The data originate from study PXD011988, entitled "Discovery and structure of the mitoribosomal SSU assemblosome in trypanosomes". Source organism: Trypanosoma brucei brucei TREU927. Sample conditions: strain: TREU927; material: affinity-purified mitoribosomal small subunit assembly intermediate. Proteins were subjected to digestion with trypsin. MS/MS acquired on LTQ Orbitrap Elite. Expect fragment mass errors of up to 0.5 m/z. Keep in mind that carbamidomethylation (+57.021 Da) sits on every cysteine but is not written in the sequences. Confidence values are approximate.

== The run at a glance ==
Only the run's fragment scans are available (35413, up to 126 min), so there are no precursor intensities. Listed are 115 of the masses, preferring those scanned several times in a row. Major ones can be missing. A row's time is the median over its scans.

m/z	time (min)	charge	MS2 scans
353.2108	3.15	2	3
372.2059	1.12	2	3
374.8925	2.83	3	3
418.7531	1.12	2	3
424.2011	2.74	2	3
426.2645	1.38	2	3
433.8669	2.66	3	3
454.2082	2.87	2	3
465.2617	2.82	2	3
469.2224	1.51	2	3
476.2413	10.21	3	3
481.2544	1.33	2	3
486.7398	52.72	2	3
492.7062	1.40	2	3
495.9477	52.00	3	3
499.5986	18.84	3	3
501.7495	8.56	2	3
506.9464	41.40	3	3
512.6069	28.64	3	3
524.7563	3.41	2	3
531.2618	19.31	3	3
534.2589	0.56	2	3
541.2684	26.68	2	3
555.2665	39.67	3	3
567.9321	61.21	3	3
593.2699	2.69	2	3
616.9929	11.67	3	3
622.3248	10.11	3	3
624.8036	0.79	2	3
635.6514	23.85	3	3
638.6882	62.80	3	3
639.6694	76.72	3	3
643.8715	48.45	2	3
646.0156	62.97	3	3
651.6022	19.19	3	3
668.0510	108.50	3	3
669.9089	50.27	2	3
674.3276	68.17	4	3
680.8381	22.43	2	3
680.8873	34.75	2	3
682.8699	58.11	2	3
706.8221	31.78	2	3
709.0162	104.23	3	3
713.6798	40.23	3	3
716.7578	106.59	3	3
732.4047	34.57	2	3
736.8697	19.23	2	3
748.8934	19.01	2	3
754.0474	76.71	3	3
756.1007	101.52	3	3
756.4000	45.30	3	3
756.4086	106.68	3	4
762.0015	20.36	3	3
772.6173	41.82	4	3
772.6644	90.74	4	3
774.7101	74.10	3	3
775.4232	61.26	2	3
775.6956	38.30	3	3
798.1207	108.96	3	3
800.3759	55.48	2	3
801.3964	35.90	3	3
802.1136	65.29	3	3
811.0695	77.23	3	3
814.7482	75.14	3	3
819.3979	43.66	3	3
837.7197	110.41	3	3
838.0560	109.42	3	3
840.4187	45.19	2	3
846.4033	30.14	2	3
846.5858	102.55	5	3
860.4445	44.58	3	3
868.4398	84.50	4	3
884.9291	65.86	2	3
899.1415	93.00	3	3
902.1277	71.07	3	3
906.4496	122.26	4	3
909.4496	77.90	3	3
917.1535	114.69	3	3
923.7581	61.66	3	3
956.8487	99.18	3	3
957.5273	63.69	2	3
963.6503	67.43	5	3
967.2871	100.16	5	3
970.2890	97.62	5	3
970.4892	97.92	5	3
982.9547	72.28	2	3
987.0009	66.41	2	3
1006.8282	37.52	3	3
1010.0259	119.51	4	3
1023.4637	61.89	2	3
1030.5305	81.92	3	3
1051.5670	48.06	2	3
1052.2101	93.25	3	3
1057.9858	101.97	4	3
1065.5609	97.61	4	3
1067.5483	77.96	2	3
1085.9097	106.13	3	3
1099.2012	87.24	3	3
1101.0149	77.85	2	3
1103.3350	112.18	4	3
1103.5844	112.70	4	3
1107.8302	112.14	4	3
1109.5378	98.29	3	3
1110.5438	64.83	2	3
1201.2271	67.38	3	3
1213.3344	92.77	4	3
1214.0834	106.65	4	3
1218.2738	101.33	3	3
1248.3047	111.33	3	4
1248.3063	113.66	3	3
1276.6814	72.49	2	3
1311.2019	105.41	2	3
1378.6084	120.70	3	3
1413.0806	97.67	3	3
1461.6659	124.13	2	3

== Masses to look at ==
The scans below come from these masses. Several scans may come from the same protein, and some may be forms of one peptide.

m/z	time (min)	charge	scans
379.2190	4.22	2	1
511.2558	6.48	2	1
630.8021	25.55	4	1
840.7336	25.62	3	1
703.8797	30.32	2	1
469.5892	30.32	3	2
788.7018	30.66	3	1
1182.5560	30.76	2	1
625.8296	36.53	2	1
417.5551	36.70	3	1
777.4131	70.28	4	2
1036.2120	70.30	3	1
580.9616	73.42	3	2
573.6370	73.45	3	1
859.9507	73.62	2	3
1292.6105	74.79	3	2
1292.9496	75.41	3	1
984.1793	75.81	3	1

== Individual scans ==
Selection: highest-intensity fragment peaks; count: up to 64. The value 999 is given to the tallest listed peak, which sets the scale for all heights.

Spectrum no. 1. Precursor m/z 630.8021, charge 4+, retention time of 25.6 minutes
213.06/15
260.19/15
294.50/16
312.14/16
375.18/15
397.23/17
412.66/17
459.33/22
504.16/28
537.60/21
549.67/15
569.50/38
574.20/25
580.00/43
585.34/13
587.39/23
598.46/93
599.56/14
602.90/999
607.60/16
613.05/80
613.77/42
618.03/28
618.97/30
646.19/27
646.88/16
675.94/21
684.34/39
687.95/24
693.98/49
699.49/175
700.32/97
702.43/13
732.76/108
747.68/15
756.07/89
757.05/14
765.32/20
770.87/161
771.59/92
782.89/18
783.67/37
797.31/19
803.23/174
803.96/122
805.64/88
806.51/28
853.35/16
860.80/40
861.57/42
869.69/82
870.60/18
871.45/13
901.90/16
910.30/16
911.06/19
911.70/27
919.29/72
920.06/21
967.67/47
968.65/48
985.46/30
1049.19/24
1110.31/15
Annotation:
459.33 y4
587.39 y5
675.94 y11++
756.07 y12++
805.64 y13++
869.69 y14++
919.29 y15++
968.65 y16++
699.49 y17+++
732.76 y18+++
770.87 y19+++
803.23 y20+++
684.34 b6
783.67 b7
911.70 b8
569.50 y5-H2O
Suggested sequence: LPDVCVVQVCDHMQHDQGVKR (prob. 0.99)
From: Potassium voltage-gated channel, putative (Tb10.61.0090, Q387P8)

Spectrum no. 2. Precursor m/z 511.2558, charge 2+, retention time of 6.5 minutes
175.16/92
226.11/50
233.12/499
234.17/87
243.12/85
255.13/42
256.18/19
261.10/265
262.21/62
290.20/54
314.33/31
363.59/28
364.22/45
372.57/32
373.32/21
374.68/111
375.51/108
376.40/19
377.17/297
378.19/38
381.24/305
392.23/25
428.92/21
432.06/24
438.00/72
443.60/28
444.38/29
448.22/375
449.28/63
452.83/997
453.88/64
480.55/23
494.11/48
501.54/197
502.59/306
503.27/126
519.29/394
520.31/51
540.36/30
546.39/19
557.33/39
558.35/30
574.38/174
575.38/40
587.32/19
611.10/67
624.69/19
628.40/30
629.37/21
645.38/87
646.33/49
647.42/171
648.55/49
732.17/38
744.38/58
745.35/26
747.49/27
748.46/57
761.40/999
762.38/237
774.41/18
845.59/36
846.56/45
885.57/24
Annotation:
175.16 y1
290.20 y2
377.17 y3
448.22 y4
519.29 y5
647.42 y6
761.40 y7
381.24 y7++
261.10 b2
503.27 b4
574.38 b5
645.38 b6
744.38 y7-NH3
243.12 b2-H2O
557.33 b5-NH3
628.40 b6-NH3
233.12 a2
502.59 parent-H2O++
378.19 y3 M+1
449.28 y4 M+1
520.31 y5 M+1
575.38 b5 M+1
648.55 y6 M+1
745.35 y7-NH3 M+1
762.38 y7 M+1
Suggested sequence: FINQAASDR (prob. 0.99)
From: Potassium voltage-gated channel, putative (Tb10.61.0090, Q387P8)

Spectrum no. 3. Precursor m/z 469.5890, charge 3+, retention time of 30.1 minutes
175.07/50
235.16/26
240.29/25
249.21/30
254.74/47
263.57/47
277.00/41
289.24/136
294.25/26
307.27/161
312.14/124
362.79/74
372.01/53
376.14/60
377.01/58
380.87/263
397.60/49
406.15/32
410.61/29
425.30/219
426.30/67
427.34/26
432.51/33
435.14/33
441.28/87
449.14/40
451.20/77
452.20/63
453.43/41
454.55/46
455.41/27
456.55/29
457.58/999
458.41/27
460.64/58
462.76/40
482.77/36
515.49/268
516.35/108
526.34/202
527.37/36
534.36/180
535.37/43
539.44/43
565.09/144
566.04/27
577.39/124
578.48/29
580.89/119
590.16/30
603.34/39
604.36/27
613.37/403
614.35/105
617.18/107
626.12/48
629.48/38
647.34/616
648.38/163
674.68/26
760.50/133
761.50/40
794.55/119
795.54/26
Annotation:
175.07 y1
312.14 y2
425.30 y3
526.34 y4
613.37 y5
307.27 y5++
760.50 y6
380.87 y6++
534.36 b4
647.34 b5
794.55 b6
441.28 b7++
617.18 b10++ or y10-H2O++
426.30 y3 M+1
527.37 y4 M+1
535.37 b4 M+1
614.35 y5 M+1
648.38 b5 M+1
761.50 y6 M+1
795.54 b6 M+1
Suggested sequence: RFETLFSTLHR (prob. 0.99)
From: Potassium voltage-gated channel, putative (Tb10.61.0090, Q387P8)

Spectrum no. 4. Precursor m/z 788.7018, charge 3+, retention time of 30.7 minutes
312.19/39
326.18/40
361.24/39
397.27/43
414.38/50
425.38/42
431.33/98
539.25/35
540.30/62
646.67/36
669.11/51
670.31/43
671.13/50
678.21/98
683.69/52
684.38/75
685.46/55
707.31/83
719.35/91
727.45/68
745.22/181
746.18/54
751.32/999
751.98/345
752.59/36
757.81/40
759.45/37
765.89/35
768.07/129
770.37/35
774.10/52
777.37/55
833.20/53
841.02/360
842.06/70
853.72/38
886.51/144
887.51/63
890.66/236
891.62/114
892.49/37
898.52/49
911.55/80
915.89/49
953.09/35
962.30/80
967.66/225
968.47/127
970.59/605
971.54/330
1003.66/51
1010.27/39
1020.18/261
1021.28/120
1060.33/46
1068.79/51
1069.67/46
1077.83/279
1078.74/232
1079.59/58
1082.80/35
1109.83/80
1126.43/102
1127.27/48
Against scan 1, the neutral mass is about 156.10 Da lighter. Recurring here: scan 1's b6 and b8. Shifted by that mass, divided by the ion's charge: that scan's y5 to 431.33 (y4 here), y12++ to 678.21 (y11++ here), y13++ to 727.45 (y12++ here), y15++ to 841.02 (y14++ here), y16++ to 890.66 (y15++ here).
Annotation:
431.33 y4
678.21 y11++
727.45 y12++
841.02 y14++
890.66 y15++
970.59 y16++
1020.18 y17++
1077.83 y18++
1126.43 y19++
751.32 y19+++
326.18 b3
425.38 b4
684.38 b6
911.55 b8
777.37 b13++
967.66 b16++
707.31 b18+++
Suggested sequence: LPDVCVVQVCDHMQHDQGVK (prob. 0.99)
From: Potassium voltage-gated channel, putative (Tb10.61.0090, Q387P8)

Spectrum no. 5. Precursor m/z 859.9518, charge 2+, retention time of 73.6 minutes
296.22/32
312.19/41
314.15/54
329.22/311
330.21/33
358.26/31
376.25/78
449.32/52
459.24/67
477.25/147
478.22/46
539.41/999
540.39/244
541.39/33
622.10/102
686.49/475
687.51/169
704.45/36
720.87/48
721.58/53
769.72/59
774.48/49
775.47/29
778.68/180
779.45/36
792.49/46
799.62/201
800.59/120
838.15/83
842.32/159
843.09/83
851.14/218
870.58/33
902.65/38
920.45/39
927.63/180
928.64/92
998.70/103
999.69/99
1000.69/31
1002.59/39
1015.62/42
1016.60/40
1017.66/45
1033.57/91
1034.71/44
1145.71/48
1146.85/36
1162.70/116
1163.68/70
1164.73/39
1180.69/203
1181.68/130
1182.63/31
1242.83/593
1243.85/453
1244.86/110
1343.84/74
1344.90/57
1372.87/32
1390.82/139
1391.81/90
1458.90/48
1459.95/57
Annotation:
329.22 y3
539.41 y5
686.49 y6
799.62 y7
927.63 y8
998.70 y9
1145.71 y10
1242.83 y11
622.10 y11++
1343.84 y12
1458.90 y13
778.68 y14++
376.25 b3
477.25 b4
792.49 b7
920.45 b8
1033.57 b9
1180.69 b10
1390.82 b12
312.19 y3-NH3
358.26 b3-H2O
459.24 b4-H2O
774.48 b7-H2O
1015.62 b9-H2O
1162.70 b10-H2O
1372.87 b12-H2O
449.32 a4
851.14 parent-H2O++
478.22 b4 M+1
540.39 y5 M+1
687.51 y6 M+1
775.47 b7-H2O M+1
800.59 y7 M+1
928.64 y8 M+1
1034.71 b9 M+1
1146.85 y10 M+1
1181.68 b10 M+1
1243.85 y11 M+1
1344.90 y12 M+1
1391.81 b12 M+1
Suggested sequence: YPDTPFAQLFPLPGR (prob. 0.99)
From: Potassium voltage-gated channel, putative (Tb10.61.0090, Q387P8)

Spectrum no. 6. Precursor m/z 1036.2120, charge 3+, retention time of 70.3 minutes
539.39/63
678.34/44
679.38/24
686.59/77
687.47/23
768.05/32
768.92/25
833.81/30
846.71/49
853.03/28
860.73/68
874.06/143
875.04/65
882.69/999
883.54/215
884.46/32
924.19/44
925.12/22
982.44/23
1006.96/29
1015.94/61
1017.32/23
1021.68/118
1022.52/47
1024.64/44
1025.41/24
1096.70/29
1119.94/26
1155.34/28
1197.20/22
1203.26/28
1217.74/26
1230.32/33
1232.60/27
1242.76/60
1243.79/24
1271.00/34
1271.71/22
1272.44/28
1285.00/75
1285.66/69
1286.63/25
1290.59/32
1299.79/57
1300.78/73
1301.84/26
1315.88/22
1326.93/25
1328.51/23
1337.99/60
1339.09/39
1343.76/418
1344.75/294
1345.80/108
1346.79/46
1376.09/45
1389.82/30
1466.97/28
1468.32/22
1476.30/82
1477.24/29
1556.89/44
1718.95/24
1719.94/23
Compared with scan 5, the neutral mass is about 1387.73 Da heavier. Shared peaks include that scan's y5, y6, y11 and y12.
Annotation:
539.39 y5
686.59 y6
1242.76 y11
1343.76 y12
1718.95 y15
1337.99 y23++
982.44 b8
1232.60 b10
882.69 b14++
1389.82 b23++
687.47 y6 M+1
1243.79 y11 M+1
1344.75 y12 M+1
1719.94 y15 M+1
Suggested sequence: RFETLFSTLHRYPDTPFAQLFPLPGR (prob. 0.90)
From: Potassium voltage-gated channel, putative (Tb10.61.0090, Q387P8)

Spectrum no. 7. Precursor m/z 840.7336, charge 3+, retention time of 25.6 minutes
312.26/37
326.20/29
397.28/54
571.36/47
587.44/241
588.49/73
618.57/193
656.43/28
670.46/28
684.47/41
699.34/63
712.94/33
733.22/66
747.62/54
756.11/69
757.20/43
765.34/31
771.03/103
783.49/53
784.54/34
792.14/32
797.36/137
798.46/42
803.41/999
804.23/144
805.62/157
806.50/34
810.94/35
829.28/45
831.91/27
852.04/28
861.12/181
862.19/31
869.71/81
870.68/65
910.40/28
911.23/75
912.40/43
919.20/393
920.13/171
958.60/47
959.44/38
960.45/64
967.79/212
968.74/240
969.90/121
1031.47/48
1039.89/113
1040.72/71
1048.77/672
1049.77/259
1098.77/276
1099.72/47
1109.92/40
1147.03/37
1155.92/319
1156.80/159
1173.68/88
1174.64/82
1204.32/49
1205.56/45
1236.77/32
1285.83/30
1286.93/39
Same neutral mass as scan 1, at another charge and at about the same time. Shared peaks include that scan's y5, y12++, y13++, y14++, y15++, y16++, y19+++ and y20+++.
Annotation:
587.44 y5
1098.77 y9
618.57 y10++
756.11 y12++
805.62 y13++
869.71 y14++
919.20 y15++
968.74 y16++
1048.77 y17++
1155.92 y19++
771.03 y19+++
1204.32 y20++
803.41 y20+++
326.20 b3
783.49 b7
1285.83 b11
1173.68 b20++
967.79 b16++ or y8
588.49 y5 M+1
784.54 b7 M+1
1099.72 y9 M+1
Suggested sequence: LPDVCVVQVCDHMQHDQGVKR (prob. 0.99)
From: Potassium voltage-gated channel, putative (Tb10.61.0090, Q387P8)

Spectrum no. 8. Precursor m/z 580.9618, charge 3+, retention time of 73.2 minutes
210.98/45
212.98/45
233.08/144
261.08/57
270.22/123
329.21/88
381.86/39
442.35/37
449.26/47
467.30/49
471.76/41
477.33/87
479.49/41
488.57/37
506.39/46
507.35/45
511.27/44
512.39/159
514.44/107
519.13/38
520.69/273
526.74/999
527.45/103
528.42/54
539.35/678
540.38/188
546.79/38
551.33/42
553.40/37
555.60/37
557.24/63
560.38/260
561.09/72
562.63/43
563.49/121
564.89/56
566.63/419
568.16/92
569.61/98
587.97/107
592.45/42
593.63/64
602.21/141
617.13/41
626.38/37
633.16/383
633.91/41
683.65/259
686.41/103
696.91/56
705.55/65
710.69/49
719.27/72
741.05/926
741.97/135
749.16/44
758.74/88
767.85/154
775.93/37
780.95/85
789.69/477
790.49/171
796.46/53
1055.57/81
Annotation: -
Suggested sequence: no peptide assigned

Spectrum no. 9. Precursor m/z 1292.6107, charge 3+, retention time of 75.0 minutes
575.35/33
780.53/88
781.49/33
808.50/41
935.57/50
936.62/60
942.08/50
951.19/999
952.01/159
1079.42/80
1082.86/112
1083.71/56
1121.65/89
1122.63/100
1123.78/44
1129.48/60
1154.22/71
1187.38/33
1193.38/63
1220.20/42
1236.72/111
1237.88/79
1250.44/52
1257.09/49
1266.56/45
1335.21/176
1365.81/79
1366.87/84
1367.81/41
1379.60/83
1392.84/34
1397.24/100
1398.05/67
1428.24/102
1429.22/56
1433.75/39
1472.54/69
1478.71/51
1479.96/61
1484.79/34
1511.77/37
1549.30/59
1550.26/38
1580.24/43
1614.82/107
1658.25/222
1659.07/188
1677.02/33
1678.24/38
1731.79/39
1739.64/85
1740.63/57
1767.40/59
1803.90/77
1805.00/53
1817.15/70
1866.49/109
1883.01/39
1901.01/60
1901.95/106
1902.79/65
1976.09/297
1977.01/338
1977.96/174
Annotation:
935.57 y10
1121.65 y12
1236.72 y13
1365.81 y14
1478.71 y15
1803.90 y18
1901.01 y19
951.19 y19++
1658.25 y31++
1739.64 y32++
780.53 b7
1976.09 b17
1883.01 y19-H2O
942.08 y19-H2O++
781.49 b7 M+1
1237.88 y13 M+1
1366.87 y14 M+1
1805.00 y18 M+1
1977.01 b17 M+1
Suggested sequence: AEVVYSMNQWGLLEHAFPPEVIEDGEGCSTGGAVVK (prob. 0.90)
From: Potassium voltage-gated channel, putative (Tb10.61.0090, Q387P8)

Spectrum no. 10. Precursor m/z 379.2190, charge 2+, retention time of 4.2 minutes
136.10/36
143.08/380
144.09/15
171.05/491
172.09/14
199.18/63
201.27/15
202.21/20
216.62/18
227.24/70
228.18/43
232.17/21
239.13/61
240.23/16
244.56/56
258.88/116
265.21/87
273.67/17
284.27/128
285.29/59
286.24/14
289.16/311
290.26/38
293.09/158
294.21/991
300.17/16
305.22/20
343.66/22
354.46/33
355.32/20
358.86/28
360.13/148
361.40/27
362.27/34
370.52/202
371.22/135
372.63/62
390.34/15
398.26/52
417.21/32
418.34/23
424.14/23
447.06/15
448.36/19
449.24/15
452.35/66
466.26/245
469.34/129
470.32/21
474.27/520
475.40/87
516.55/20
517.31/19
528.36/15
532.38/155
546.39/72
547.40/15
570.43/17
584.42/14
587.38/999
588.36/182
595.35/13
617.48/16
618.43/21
Annotation:
232.17 y2
289.16 y3
360.13 y4
474.27 y5
587.38 y6
294.21 y6++
171.05 b2
284.27 b3
398.26 b4
469.34 b5
452.35 b5-NH3
143.08 a2
370.52 parent-H2O++
470.32 b5 M+1
475.40 y5 M+1
588.36 y6 M+1
Suggested sequence: AVINAGGR (prob. 0.99)
From: Potassium voltage-gated channel, putative (Tb10.61.0090, Q387P8)

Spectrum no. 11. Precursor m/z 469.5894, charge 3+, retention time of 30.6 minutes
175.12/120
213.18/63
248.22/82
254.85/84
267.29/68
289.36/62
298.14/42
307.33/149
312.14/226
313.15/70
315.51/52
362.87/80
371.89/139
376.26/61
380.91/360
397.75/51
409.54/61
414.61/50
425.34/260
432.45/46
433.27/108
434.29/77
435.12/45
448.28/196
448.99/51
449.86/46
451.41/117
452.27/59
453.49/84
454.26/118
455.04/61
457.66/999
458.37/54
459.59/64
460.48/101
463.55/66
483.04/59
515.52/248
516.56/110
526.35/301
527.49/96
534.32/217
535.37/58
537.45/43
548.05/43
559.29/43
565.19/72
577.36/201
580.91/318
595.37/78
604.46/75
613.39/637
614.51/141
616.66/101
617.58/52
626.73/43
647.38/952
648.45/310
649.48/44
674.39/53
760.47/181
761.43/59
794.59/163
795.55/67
Same precursor as scan 3. Shared peaks include that scan's y1, y2, y3, y4, y5, y5++, y6 and y6++.
Annotation:
175.12 y1
312.14 y2
425.34 y3
213.18 y3++
526.35 y4
613.39 y5
307.33 y5++
760.47 y6
380.91 y6++
433.27 b3
534.32 b4
647.38 b5
794.59 b6
397.75 b6++
595.37 y5-H2O
371.89 y6-H2O++
527.49 y4 M+1
535.37 b4 M+1
614.51 y5 M+1
648.45 b5 M+1
761.43 y6 M+1
795.55 b6 M+1
Suggested sequence: RFETLFSTLHR (prob. 0.99)
From: Potassium voltage-gated channel, putative (Tb10.61.0090, Q387P8)

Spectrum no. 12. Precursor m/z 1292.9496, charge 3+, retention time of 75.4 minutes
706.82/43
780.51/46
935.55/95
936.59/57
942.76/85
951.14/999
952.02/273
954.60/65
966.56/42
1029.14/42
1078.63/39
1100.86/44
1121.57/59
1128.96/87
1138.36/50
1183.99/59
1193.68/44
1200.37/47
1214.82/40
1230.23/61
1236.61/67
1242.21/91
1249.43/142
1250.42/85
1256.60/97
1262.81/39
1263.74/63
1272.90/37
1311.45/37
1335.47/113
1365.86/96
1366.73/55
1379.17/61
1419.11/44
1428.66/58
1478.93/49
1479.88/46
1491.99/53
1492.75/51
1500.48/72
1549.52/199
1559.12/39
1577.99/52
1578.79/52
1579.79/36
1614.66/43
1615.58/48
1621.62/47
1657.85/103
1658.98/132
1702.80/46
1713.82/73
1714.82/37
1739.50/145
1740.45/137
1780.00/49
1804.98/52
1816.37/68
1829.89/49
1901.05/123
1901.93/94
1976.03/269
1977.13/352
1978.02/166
Annotation:
935.55 y10
1121.57 y12
1236.61 y13
1365.86 y14
1478.93 y15
1577.99 y16
1901.05 y19
951.14 y19++
1128.96 y22++
1549.52 y29++
780.51 b7
1829.89 b16
1200.37 b21++
1256.60 b22++
1500.48 b27++
1702.80 b31++
1816.37 b34++
1249.43 y24++ or b11-NH3
936.59 y10 M+1
1366.73 y14 M+1
1479.88 y15 M+1
1578.79 y16 M+1
1901.93 y19 M+1
Suggested sequence: AEVVYSMN(+0.98)QWGLLEHAFPPEVIEDGEGCSTGGAVVK (prob. 0.50); else AEVVYSMNQ(+0.98)WGLLEHAFPPEVIEDGEGCSTGGAVVK (prob. 0.15)
Localization is not certain.
From: Potassium voltage-gated channel, putative (Tb10.61.0090, Q387P8), if the peptide is right

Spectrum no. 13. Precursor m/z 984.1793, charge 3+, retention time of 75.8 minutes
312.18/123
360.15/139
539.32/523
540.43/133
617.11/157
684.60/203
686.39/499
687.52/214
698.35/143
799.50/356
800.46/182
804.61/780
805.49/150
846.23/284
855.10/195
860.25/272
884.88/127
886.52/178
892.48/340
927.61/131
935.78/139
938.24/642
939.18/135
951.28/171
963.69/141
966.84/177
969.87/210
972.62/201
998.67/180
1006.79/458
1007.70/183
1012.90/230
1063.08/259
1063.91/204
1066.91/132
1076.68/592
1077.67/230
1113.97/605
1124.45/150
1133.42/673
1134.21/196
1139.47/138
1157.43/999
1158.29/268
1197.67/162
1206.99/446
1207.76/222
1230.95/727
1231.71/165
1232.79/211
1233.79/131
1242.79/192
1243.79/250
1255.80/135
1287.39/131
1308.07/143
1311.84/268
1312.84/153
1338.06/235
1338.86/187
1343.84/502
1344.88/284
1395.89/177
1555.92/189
Against scan 6, the neutral mass is about 156.10 Da lighter. Shared peaks include that scan's y5, y6, y11, y12 and y23++. Shifted by that mass, divided by the ion's charge: scan 6's b14++ to 804.61 (b13++ here), b23++ to 1311.84 (b22++ here).
Annotation:
539.32 y5
686.39 y6
799.50 y7
927.61 y8
998.67 y9
1242.79 y11
1343.84 y12
1555.92 y14
860.25 y15++
938.24 y16++
1006.79 y17++
1063.08 y18++
1113.97 y19++
1157.43 y20++
1230.95 y21++
1287.39 y22++
1338.06 y23++
892.48 y23+++
1232.79 b10
617.11 b10++
698.35 b11++
804.61 b13++
855.10 b14++
1012.90 b17++
1076.68 b18++
1133.42 b19++
1206.99 b20++
1311.84 b22++
312.18 y3-NH3
360.15 b3-H2O
1197.67 b20-H2O++
540.43 y5 M+1
687.52 y6 M+1
800.46 y7 M+1
1233.79 b10 M+1
1344.88 y12 M+1
Suggested sequence: FETLFSTLHRYPDTPFAQLFPLPGR (prob. 0.99)
From: Potassium voltage-gated channel, putative (Tb10.61.0090, Q387P8)

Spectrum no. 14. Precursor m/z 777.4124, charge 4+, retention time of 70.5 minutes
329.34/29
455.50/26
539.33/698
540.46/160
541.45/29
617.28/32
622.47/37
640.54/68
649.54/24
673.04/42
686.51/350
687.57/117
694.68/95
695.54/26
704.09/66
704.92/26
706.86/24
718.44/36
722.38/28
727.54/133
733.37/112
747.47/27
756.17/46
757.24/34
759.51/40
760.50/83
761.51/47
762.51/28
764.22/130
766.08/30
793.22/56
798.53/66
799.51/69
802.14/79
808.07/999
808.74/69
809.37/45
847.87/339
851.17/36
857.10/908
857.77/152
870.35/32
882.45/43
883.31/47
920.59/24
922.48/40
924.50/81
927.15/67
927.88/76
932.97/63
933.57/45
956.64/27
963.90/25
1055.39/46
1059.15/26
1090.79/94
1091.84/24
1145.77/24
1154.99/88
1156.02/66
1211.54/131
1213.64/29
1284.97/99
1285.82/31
The same neutral mass as scan 6, at another charge and at about the same time. Recurring here: that scan's b14++, y5 and y6.
Annotation:
329.34 y3
539.33 y5
686.51 y6
799.51 y7
694.68 b11++
882.45 b14++
932.97 b15++
1090.79 b18++
727.54 b18+++
1154.99 b19++
1211.54 b20++
808.07 b20+++
1284.97 b21++
857.10 b21+++
764.22 b19-H2O+++
540.46 y5 M+1
687.57 y6 M+1
Suggested sequence: RFETLFSTLHRYPDTPFAQLFPLPGR (prob. 0.90)
From: Potassium voltage-gated channel, putative (Tb10.61.0090, Q387P8)

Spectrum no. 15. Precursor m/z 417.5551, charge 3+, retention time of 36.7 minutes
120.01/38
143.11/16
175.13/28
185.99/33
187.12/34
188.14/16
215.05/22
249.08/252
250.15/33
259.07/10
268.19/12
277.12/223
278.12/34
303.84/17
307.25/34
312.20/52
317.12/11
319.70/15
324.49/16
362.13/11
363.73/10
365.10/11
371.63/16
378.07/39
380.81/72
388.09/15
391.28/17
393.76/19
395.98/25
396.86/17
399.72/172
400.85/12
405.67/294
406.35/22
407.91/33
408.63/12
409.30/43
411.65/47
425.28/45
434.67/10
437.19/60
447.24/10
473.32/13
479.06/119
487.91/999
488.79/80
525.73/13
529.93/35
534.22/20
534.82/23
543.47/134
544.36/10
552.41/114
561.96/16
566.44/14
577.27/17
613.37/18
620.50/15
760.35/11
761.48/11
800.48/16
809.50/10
Against scan 3, this peptide measures about 156.10 Da lighter. Shared peaks include that scan's y1, y2, y3, y5++ and y6++. Shifted by that mass: that scan's b4 to 378.07 (b3 here).
Annotation:
175.13 y1
312.20 y2
425.28 y3
307.25 y5++
380.81 y6++
437.19 y7++
487.91 y8++
552.41 y9++
277.12 b2
378.07 b3
479.06 y8-H2O++
543.47 y9-H2O++
529.93 b9-H2O++
249.08 a2
Suggested sequence: FETLFSTLHR (prob. 0.99)
From: Potassium voltage-gated channel, putative (Tb10.61.0090, Q387P8)

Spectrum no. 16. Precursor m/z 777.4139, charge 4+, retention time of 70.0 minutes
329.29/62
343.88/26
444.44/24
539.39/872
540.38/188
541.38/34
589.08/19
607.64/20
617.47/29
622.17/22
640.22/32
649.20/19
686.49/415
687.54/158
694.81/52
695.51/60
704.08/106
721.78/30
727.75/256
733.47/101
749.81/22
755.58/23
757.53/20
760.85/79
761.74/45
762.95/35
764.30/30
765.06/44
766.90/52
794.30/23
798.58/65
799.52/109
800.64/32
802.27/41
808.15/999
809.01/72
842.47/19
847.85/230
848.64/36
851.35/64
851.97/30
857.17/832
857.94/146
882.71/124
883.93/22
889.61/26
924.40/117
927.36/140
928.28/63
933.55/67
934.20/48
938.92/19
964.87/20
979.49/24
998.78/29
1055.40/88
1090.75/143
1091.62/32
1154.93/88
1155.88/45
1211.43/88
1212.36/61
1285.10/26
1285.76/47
The same precursor as scan 14. Shared peaks include that scan's b19++, b20++, b20+++, b21+++, y3, y5, y6 and y7.
Annotation:
329.29 y3
539.39 y5
686.49 y6
343.88 y6++
799.52 y7
882.71 b14++
1055.40 b17++
704.08 b17+++
1090.75 b18++
727.75 b18+++
1154.93 b19++
1211.43 b20++
808.15 b20+++
857.17 b21+++
924.40 b15-H2O++ or b15-NH3++
540.38 y5 M+1
687.54 y6 M+1
800.64 y7 M+1
Suggested sequence: RFETLFSTLHRYPDTPFAQLFPLPGR (prob. 0.90)
From: Potassium voltage-gated channel, putative (Tb10.61.0090, Q387P8)

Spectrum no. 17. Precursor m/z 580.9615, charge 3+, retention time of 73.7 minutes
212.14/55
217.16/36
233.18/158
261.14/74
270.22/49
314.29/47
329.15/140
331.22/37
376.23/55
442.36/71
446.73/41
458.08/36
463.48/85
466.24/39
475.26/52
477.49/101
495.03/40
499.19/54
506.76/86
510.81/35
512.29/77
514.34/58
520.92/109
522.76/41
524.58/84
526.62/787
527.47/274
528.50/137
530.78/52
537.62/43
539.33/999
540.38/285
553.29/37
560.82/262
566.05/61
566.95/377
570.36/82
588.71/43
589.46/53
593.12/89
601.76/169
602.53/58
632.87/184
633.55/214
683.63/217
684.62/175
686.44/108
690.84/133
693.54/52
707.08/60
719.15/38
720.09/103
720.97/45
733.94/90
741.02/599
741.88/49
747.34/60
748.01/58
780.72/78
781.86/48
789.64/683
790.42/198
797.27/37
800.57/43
Annotation: -
Suggested sequence: unassigned

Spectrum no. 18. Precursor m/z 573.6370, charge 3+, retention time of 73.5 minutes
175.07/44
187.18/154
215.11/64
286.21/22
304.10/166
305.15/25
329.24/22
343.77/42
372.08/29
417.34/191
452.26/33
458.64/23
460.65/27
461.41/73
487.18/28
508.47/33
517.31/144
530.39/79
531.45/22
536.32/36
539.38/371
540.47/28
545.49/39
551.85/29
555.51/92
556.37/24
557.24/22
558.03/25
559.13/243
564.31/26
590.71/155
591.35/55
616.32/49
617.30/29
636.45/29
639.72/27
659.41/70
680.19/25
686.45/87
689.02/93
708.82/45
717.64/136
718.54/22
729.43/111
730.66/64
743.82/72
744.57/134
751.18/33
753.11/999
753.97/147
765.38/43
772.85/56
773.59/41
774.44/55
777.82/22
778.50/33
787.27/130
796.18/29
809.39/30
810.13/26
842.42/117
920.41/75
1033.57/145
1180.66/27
The same neutral mass as scan 5, in a different charge state and at about the same time. Recurring here: scan 5's b8, b9, b10, y3, y5, y6 and y14++.
Annotation:
175.07 y1
329.24 y3
539.38 y5
686.45 y6
778.50 y14++
920.41 b8
1033.57 b9
517.31 b9++
1180.66 b10
590.71 b10++
744.57 b13++
215.11 y2-NH3
540.47 y5 M+1
Suggested sequence: YPDTPFAQLFPLPGR (prob. 0.99)
From: Potassium voltage-gated channel, putative (Tb10.61.0090, Q387P8)

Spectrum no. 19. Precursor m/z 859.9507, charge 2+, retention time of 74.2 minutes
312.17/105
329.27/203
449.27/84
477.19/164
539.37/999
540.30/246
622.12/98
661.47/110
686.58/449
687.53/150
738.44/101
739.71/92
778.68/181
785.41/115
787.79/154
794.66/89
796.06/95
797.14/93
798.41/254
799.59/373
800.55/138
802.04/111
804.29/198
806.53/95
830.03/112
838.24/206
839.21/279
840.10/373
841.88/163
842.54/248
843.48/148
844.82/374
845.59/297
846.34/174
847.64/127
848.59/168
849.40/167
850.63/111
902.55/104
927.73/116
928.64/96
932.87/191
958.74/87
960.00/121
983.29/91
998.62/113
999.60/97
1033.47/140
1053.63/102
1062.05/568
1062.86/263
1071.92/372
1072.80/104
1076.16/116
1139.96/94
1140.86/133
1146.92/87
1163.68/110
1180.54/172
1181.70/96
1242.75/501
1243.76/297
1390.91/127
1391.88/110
Same precursor as scan 5. The peaks in common include scan 5's y5, y6, y7, y8, y9, y11, y11++ and y14++.
Annotation:
329.27 y3
539.37 y5
686.58 y6
799.59 y7
927.73 y8
998.62 y9
1242.75 y11
622.12 y11++
778.68 y14++
477.19 b4
1033.47 b9
1180.54 b10
312.17 y3-NH3
1163.68 b10-NH3
449.27 a4
540.30 y5 M+1
687.53 y6 M+1
800.55 y7 M+1
1181.70 b10 M+1
1243.76 y11 M+1
Suggested sequence: YPDTPFAQLFPLPGR (prob. 0.99)
From: Potassium voltage-gated channel, putative (Tb10.61.0090, Q387P8)

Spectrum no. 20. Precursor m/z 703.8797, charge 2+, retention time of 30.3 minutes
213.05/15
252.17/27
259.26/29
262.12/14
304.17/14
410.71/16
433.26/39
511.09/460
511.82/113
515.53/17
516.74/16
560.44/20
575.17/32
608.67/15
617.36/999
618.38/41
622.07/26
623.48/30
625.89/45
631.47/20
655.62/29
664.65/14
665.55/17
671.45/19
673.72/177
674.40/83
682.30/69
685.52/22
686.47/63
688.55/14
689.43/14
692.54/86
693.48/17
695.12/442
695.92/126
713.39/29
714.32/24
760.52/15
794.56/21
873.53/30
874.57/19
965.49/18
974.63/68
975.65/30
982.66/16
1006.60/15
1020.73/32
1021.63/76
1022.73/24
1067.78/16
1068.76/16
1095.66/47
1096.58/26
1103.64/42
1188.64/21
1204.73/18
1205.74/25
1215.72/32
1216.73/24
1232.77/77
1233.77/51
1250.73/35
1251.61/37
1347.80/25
Annotation:
873.53 y7
974.63 y8
1103.64 y9
1250.73 y10
625.89 y10++
433.26 b3
794.56 b6
1095.66 b9
1215.72 b10-NH3
695.12 parent-H2O++
874.57 y7 M+1
975.65 y8 M+1
1096.58 b9 M+1
1216.73 b10-NH3 M+1
Suggested sequence: RFETLFSTLHR (prob. 0.99)
From: Potassium voltage-gated channel, putative (Tb10.61.0090, Q387P8)

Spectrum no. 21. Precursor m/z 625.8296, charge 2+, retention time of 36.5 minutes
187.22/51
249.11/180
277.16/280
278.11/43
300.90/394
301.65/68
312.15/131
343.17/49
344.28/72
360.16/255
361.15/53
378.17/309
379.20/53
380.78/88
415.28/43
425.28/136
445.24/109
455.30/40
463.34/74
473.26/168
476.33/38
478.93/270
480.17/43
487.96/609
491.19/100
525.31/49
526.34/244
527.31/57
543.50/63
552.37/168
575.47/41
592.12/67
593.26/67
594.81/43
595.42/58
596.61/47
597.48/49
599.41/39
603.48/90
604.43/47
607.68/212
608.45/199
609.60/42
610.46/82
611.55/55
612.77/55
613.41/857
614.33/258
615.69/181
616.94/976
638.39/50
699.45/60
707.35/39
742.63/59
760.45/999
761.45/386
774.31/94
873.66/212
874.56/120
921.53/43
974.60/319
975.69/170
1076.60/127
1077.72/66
The same neutral mass as scan 15, at another charge and at about the same time. Recurring here: scan 15's b2, b3, y2, y3, y6++, y8++ and y9++.
Annotation:
312.15 y2
425.28 y3
526.34 y4
613.41 y5
760.45 y6
380.78 y6++
873.66 y7
974.60 y8
487.96 y8++
552.37 y9++
277.16 b2
378.17 b3
491.19 b4
638.39 b5
1076.60 b9
595.42 y5-H2O
478.93 y8-H2O++
360.16 b3-H2O
473.26 b4-H2O
707.35 b6-H2O
921.53 b8-H2O
249.11 a2
463.34 a4
616.94 parent-H2O++
379.20 b3 M+1
527.31 y4 M+1
614.33 y5 M+1
761.45 y6 M+1
874.56 y7 M+1
975.69 y8 M+1
1077.72 b9 M+1
Suggested sequence: FETLFSTLHR (prob. 0.99)
From: Potassium voltage-gated channel, putative (Tb10.61.0090, Q387P8)

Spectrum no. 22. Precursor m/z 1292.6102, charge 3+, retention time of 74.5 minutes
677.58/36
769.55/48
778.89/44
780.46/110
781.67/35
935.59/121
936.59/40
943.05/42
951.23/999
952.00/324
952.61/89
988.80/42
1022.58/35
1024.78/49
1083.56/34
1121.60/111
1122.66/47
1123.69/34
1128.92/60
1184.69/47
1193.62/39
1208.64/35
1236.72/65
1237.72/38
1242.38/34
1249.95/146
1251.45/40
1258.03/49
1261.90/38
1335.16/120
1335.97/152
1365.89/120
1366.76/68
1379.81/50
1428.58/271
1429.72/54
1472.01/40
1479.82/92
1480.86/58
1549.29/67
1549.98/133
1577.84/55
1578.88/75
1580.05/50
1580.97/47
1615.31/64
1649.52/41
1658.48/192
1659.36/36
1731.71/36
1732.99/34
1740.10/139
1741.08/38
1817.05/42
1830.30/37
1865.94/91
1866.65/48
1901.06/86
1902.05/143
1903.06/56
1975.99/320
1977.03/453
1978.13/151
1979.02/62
The same precursor as scan 9. Shared peaks include scan 9's b7, b17, y10, y12, y13, y14, y19 and y19++.
Annotation:
935.59 y10
1121.60 y12
1236.72 y13
1365.89 y14
1577.84 y16
1901.06 y19
951.23 y19++
1024.78 y20++
1128.92 y22++
1249.95 y24++
952.61 y27+++
780.46 b7
1022.58 b9
1208.64 b10
1975.99 b17
936.59 y10 M+1
1122.66 y12 M+1
1237.72 y13 M+1
1366.76 y14 M+1
1977.03 b17 M+1
Suggested sequence: AEVVYSMNQWGLLEHAFPPEVIEDGEGCSTGGAVVK (prob. 0.90)
From: Potassium voltage-gated channel, putative (Tb10.61.0090, Q387P8)

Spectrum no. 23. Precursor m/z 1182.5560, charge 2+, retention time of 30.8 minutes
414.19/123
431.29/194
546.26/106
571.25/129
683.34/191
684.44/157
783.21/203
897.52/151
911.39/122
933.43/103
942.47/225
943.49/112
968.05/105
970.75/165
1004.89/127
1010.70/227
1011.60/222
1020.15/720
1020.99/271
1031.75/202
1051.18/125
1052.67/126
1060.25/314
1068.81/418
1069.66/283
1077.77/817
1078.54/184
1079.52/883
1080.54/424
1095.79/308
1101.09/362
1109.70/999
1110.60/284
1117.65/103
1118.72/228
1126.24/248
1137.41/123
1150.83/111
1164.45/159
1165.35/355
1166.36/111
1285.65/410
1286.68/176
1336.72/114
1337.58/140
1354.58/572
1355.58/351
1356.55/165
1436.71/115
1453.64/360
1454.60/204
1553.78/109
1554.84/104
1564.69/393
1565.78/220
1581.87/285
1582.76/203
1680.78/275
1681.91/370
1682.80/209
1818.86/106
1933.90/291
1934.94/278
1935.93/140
The same neutral mass as scan 4, at another charge and at about the same time. Shared peaks include scan 4's b8, y4, y16++, y17++, y18++ and y19++.
Annotation:
431.29 y4
546.26 y5
683.34 y6
942.47 y8
1079.52 y9
1354.58 y11
1453.64 y12
1680.78 y14
970.75 y16++
1020.15 y17++
1077.77 y18++
1126.24 y19++
911.39 b8
1010.70 b9
1285.65 b11
1553.78 b13
1681.91 b14
1818.86 b15
1933.90 b16
1060.25 b18++
1109.70 b19++
414.19 y4-NH3
1337.58 y11-NH3
1436.71 y12-NH3
1564.69 y13-NH3
943.49 y8 M+1
1080.54 y9 M+1
1286.68 b11 M+1
1355.58 y11 M+1
1454.60 y12 M+1
1554.84 b13 M+1
1565.78 y13-NH3 M+1
1682.80 b14 M+1
1934.94 b16 M+1
Suggested sequence: LPDVCVVQVCDHMQHDQGVK (prob. 0.90)
From: Potassium voltage-gated channel, putative (Tb10.61.0090, Q387P8)

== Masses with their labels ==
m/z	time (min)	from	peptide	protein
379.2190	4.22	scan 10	AVINAGGR	Potassium voltage-gated channel, putative (Q387P8)
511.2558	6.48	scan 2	FINQAASDR	Potassium voltage-gated channel, putative (Q387P8)
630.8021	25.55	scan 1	LPDVCVVQVCDHMQHDQGVKR	Potassium voltage-gated channel, putative (Q387P8)
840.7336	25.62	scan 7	LPDVCVVQVCDHMQHDQGVKR	Potassium voltage-gated channel, putative (Q387P8)
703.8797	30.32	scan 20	RFETLFSTLHR	Potassium voltage-gated channel, putative (Q387P8)
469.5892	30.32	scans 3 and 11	RFETLFSTLHR	Potassium voltage-gated channel, putative (Q387P8)
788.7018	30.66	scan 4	LPDVCVVQVCDHMQHDQGVK	Potassium voltage-gated channel, putative (Q387P8)
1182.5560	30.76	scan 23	LPDVCVVQVCDHMQHDQGVK	Potassium voltage-gated channel, putative (Q387P8)
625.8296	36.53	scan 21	FETLFSTLHR	Potassium voltage-gated channel, putative (Q387P8)
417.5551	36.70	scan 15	FETLFSTLHR	Potassium voltage-gated channel, putative (Q387P8)
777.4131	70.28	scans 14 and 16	RFETLFSTLHRYPDTPFAQLFPLPGR	Potassium voltage-gated channel, putative (Q387P8)
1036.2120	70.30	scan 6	RFETLFSTLHRYPDTPFAQLFPLPGR	Potassium voltage-gated channel, putative (Q387P8)
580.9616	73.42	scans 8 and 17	unlabelled	-
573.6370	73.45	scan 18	YPDTPFAQLFPLPGR	Potassium voltage-gated channel, putative (Q387P8)
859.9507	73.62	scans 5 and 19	YPDTPFAQLFPLPGR	Potassium voltage-gated channel, putative (Q387P8)
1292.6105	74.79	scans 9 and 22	AEVVYSMNQWGLLEHAFPPEVIEDGEGCSTGGAVVK	Potassium voltage-gated channel, putative (Q387P8)
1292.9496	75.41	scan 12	AEVVYSMN(+0.98)QWGLLEHAFPPEVIEDGEGCSTGGAVVK (only a guess)	Potassium voltage-gated channel, putative (Q387P8), if the peptide is right
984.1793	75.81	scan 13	FETLFSTLHRYPDTPFAQLFPLPGR	Potassium voltage-gated channel, putative (Q387P8)

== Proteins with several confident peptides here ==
- Scans 1, 2, 3, 4, 5, 6, 7, 9, 10, 11, 13, 14, 15, 16, 18, 19, 20, 21, 22 and 23: 10 peptides of Potassium voltage-gated channel, putative (Tb10.61.0090, Q387P8). These scans cover residues 3-45 and 87-143 of its 307 residues. Scan 12 may belong here too.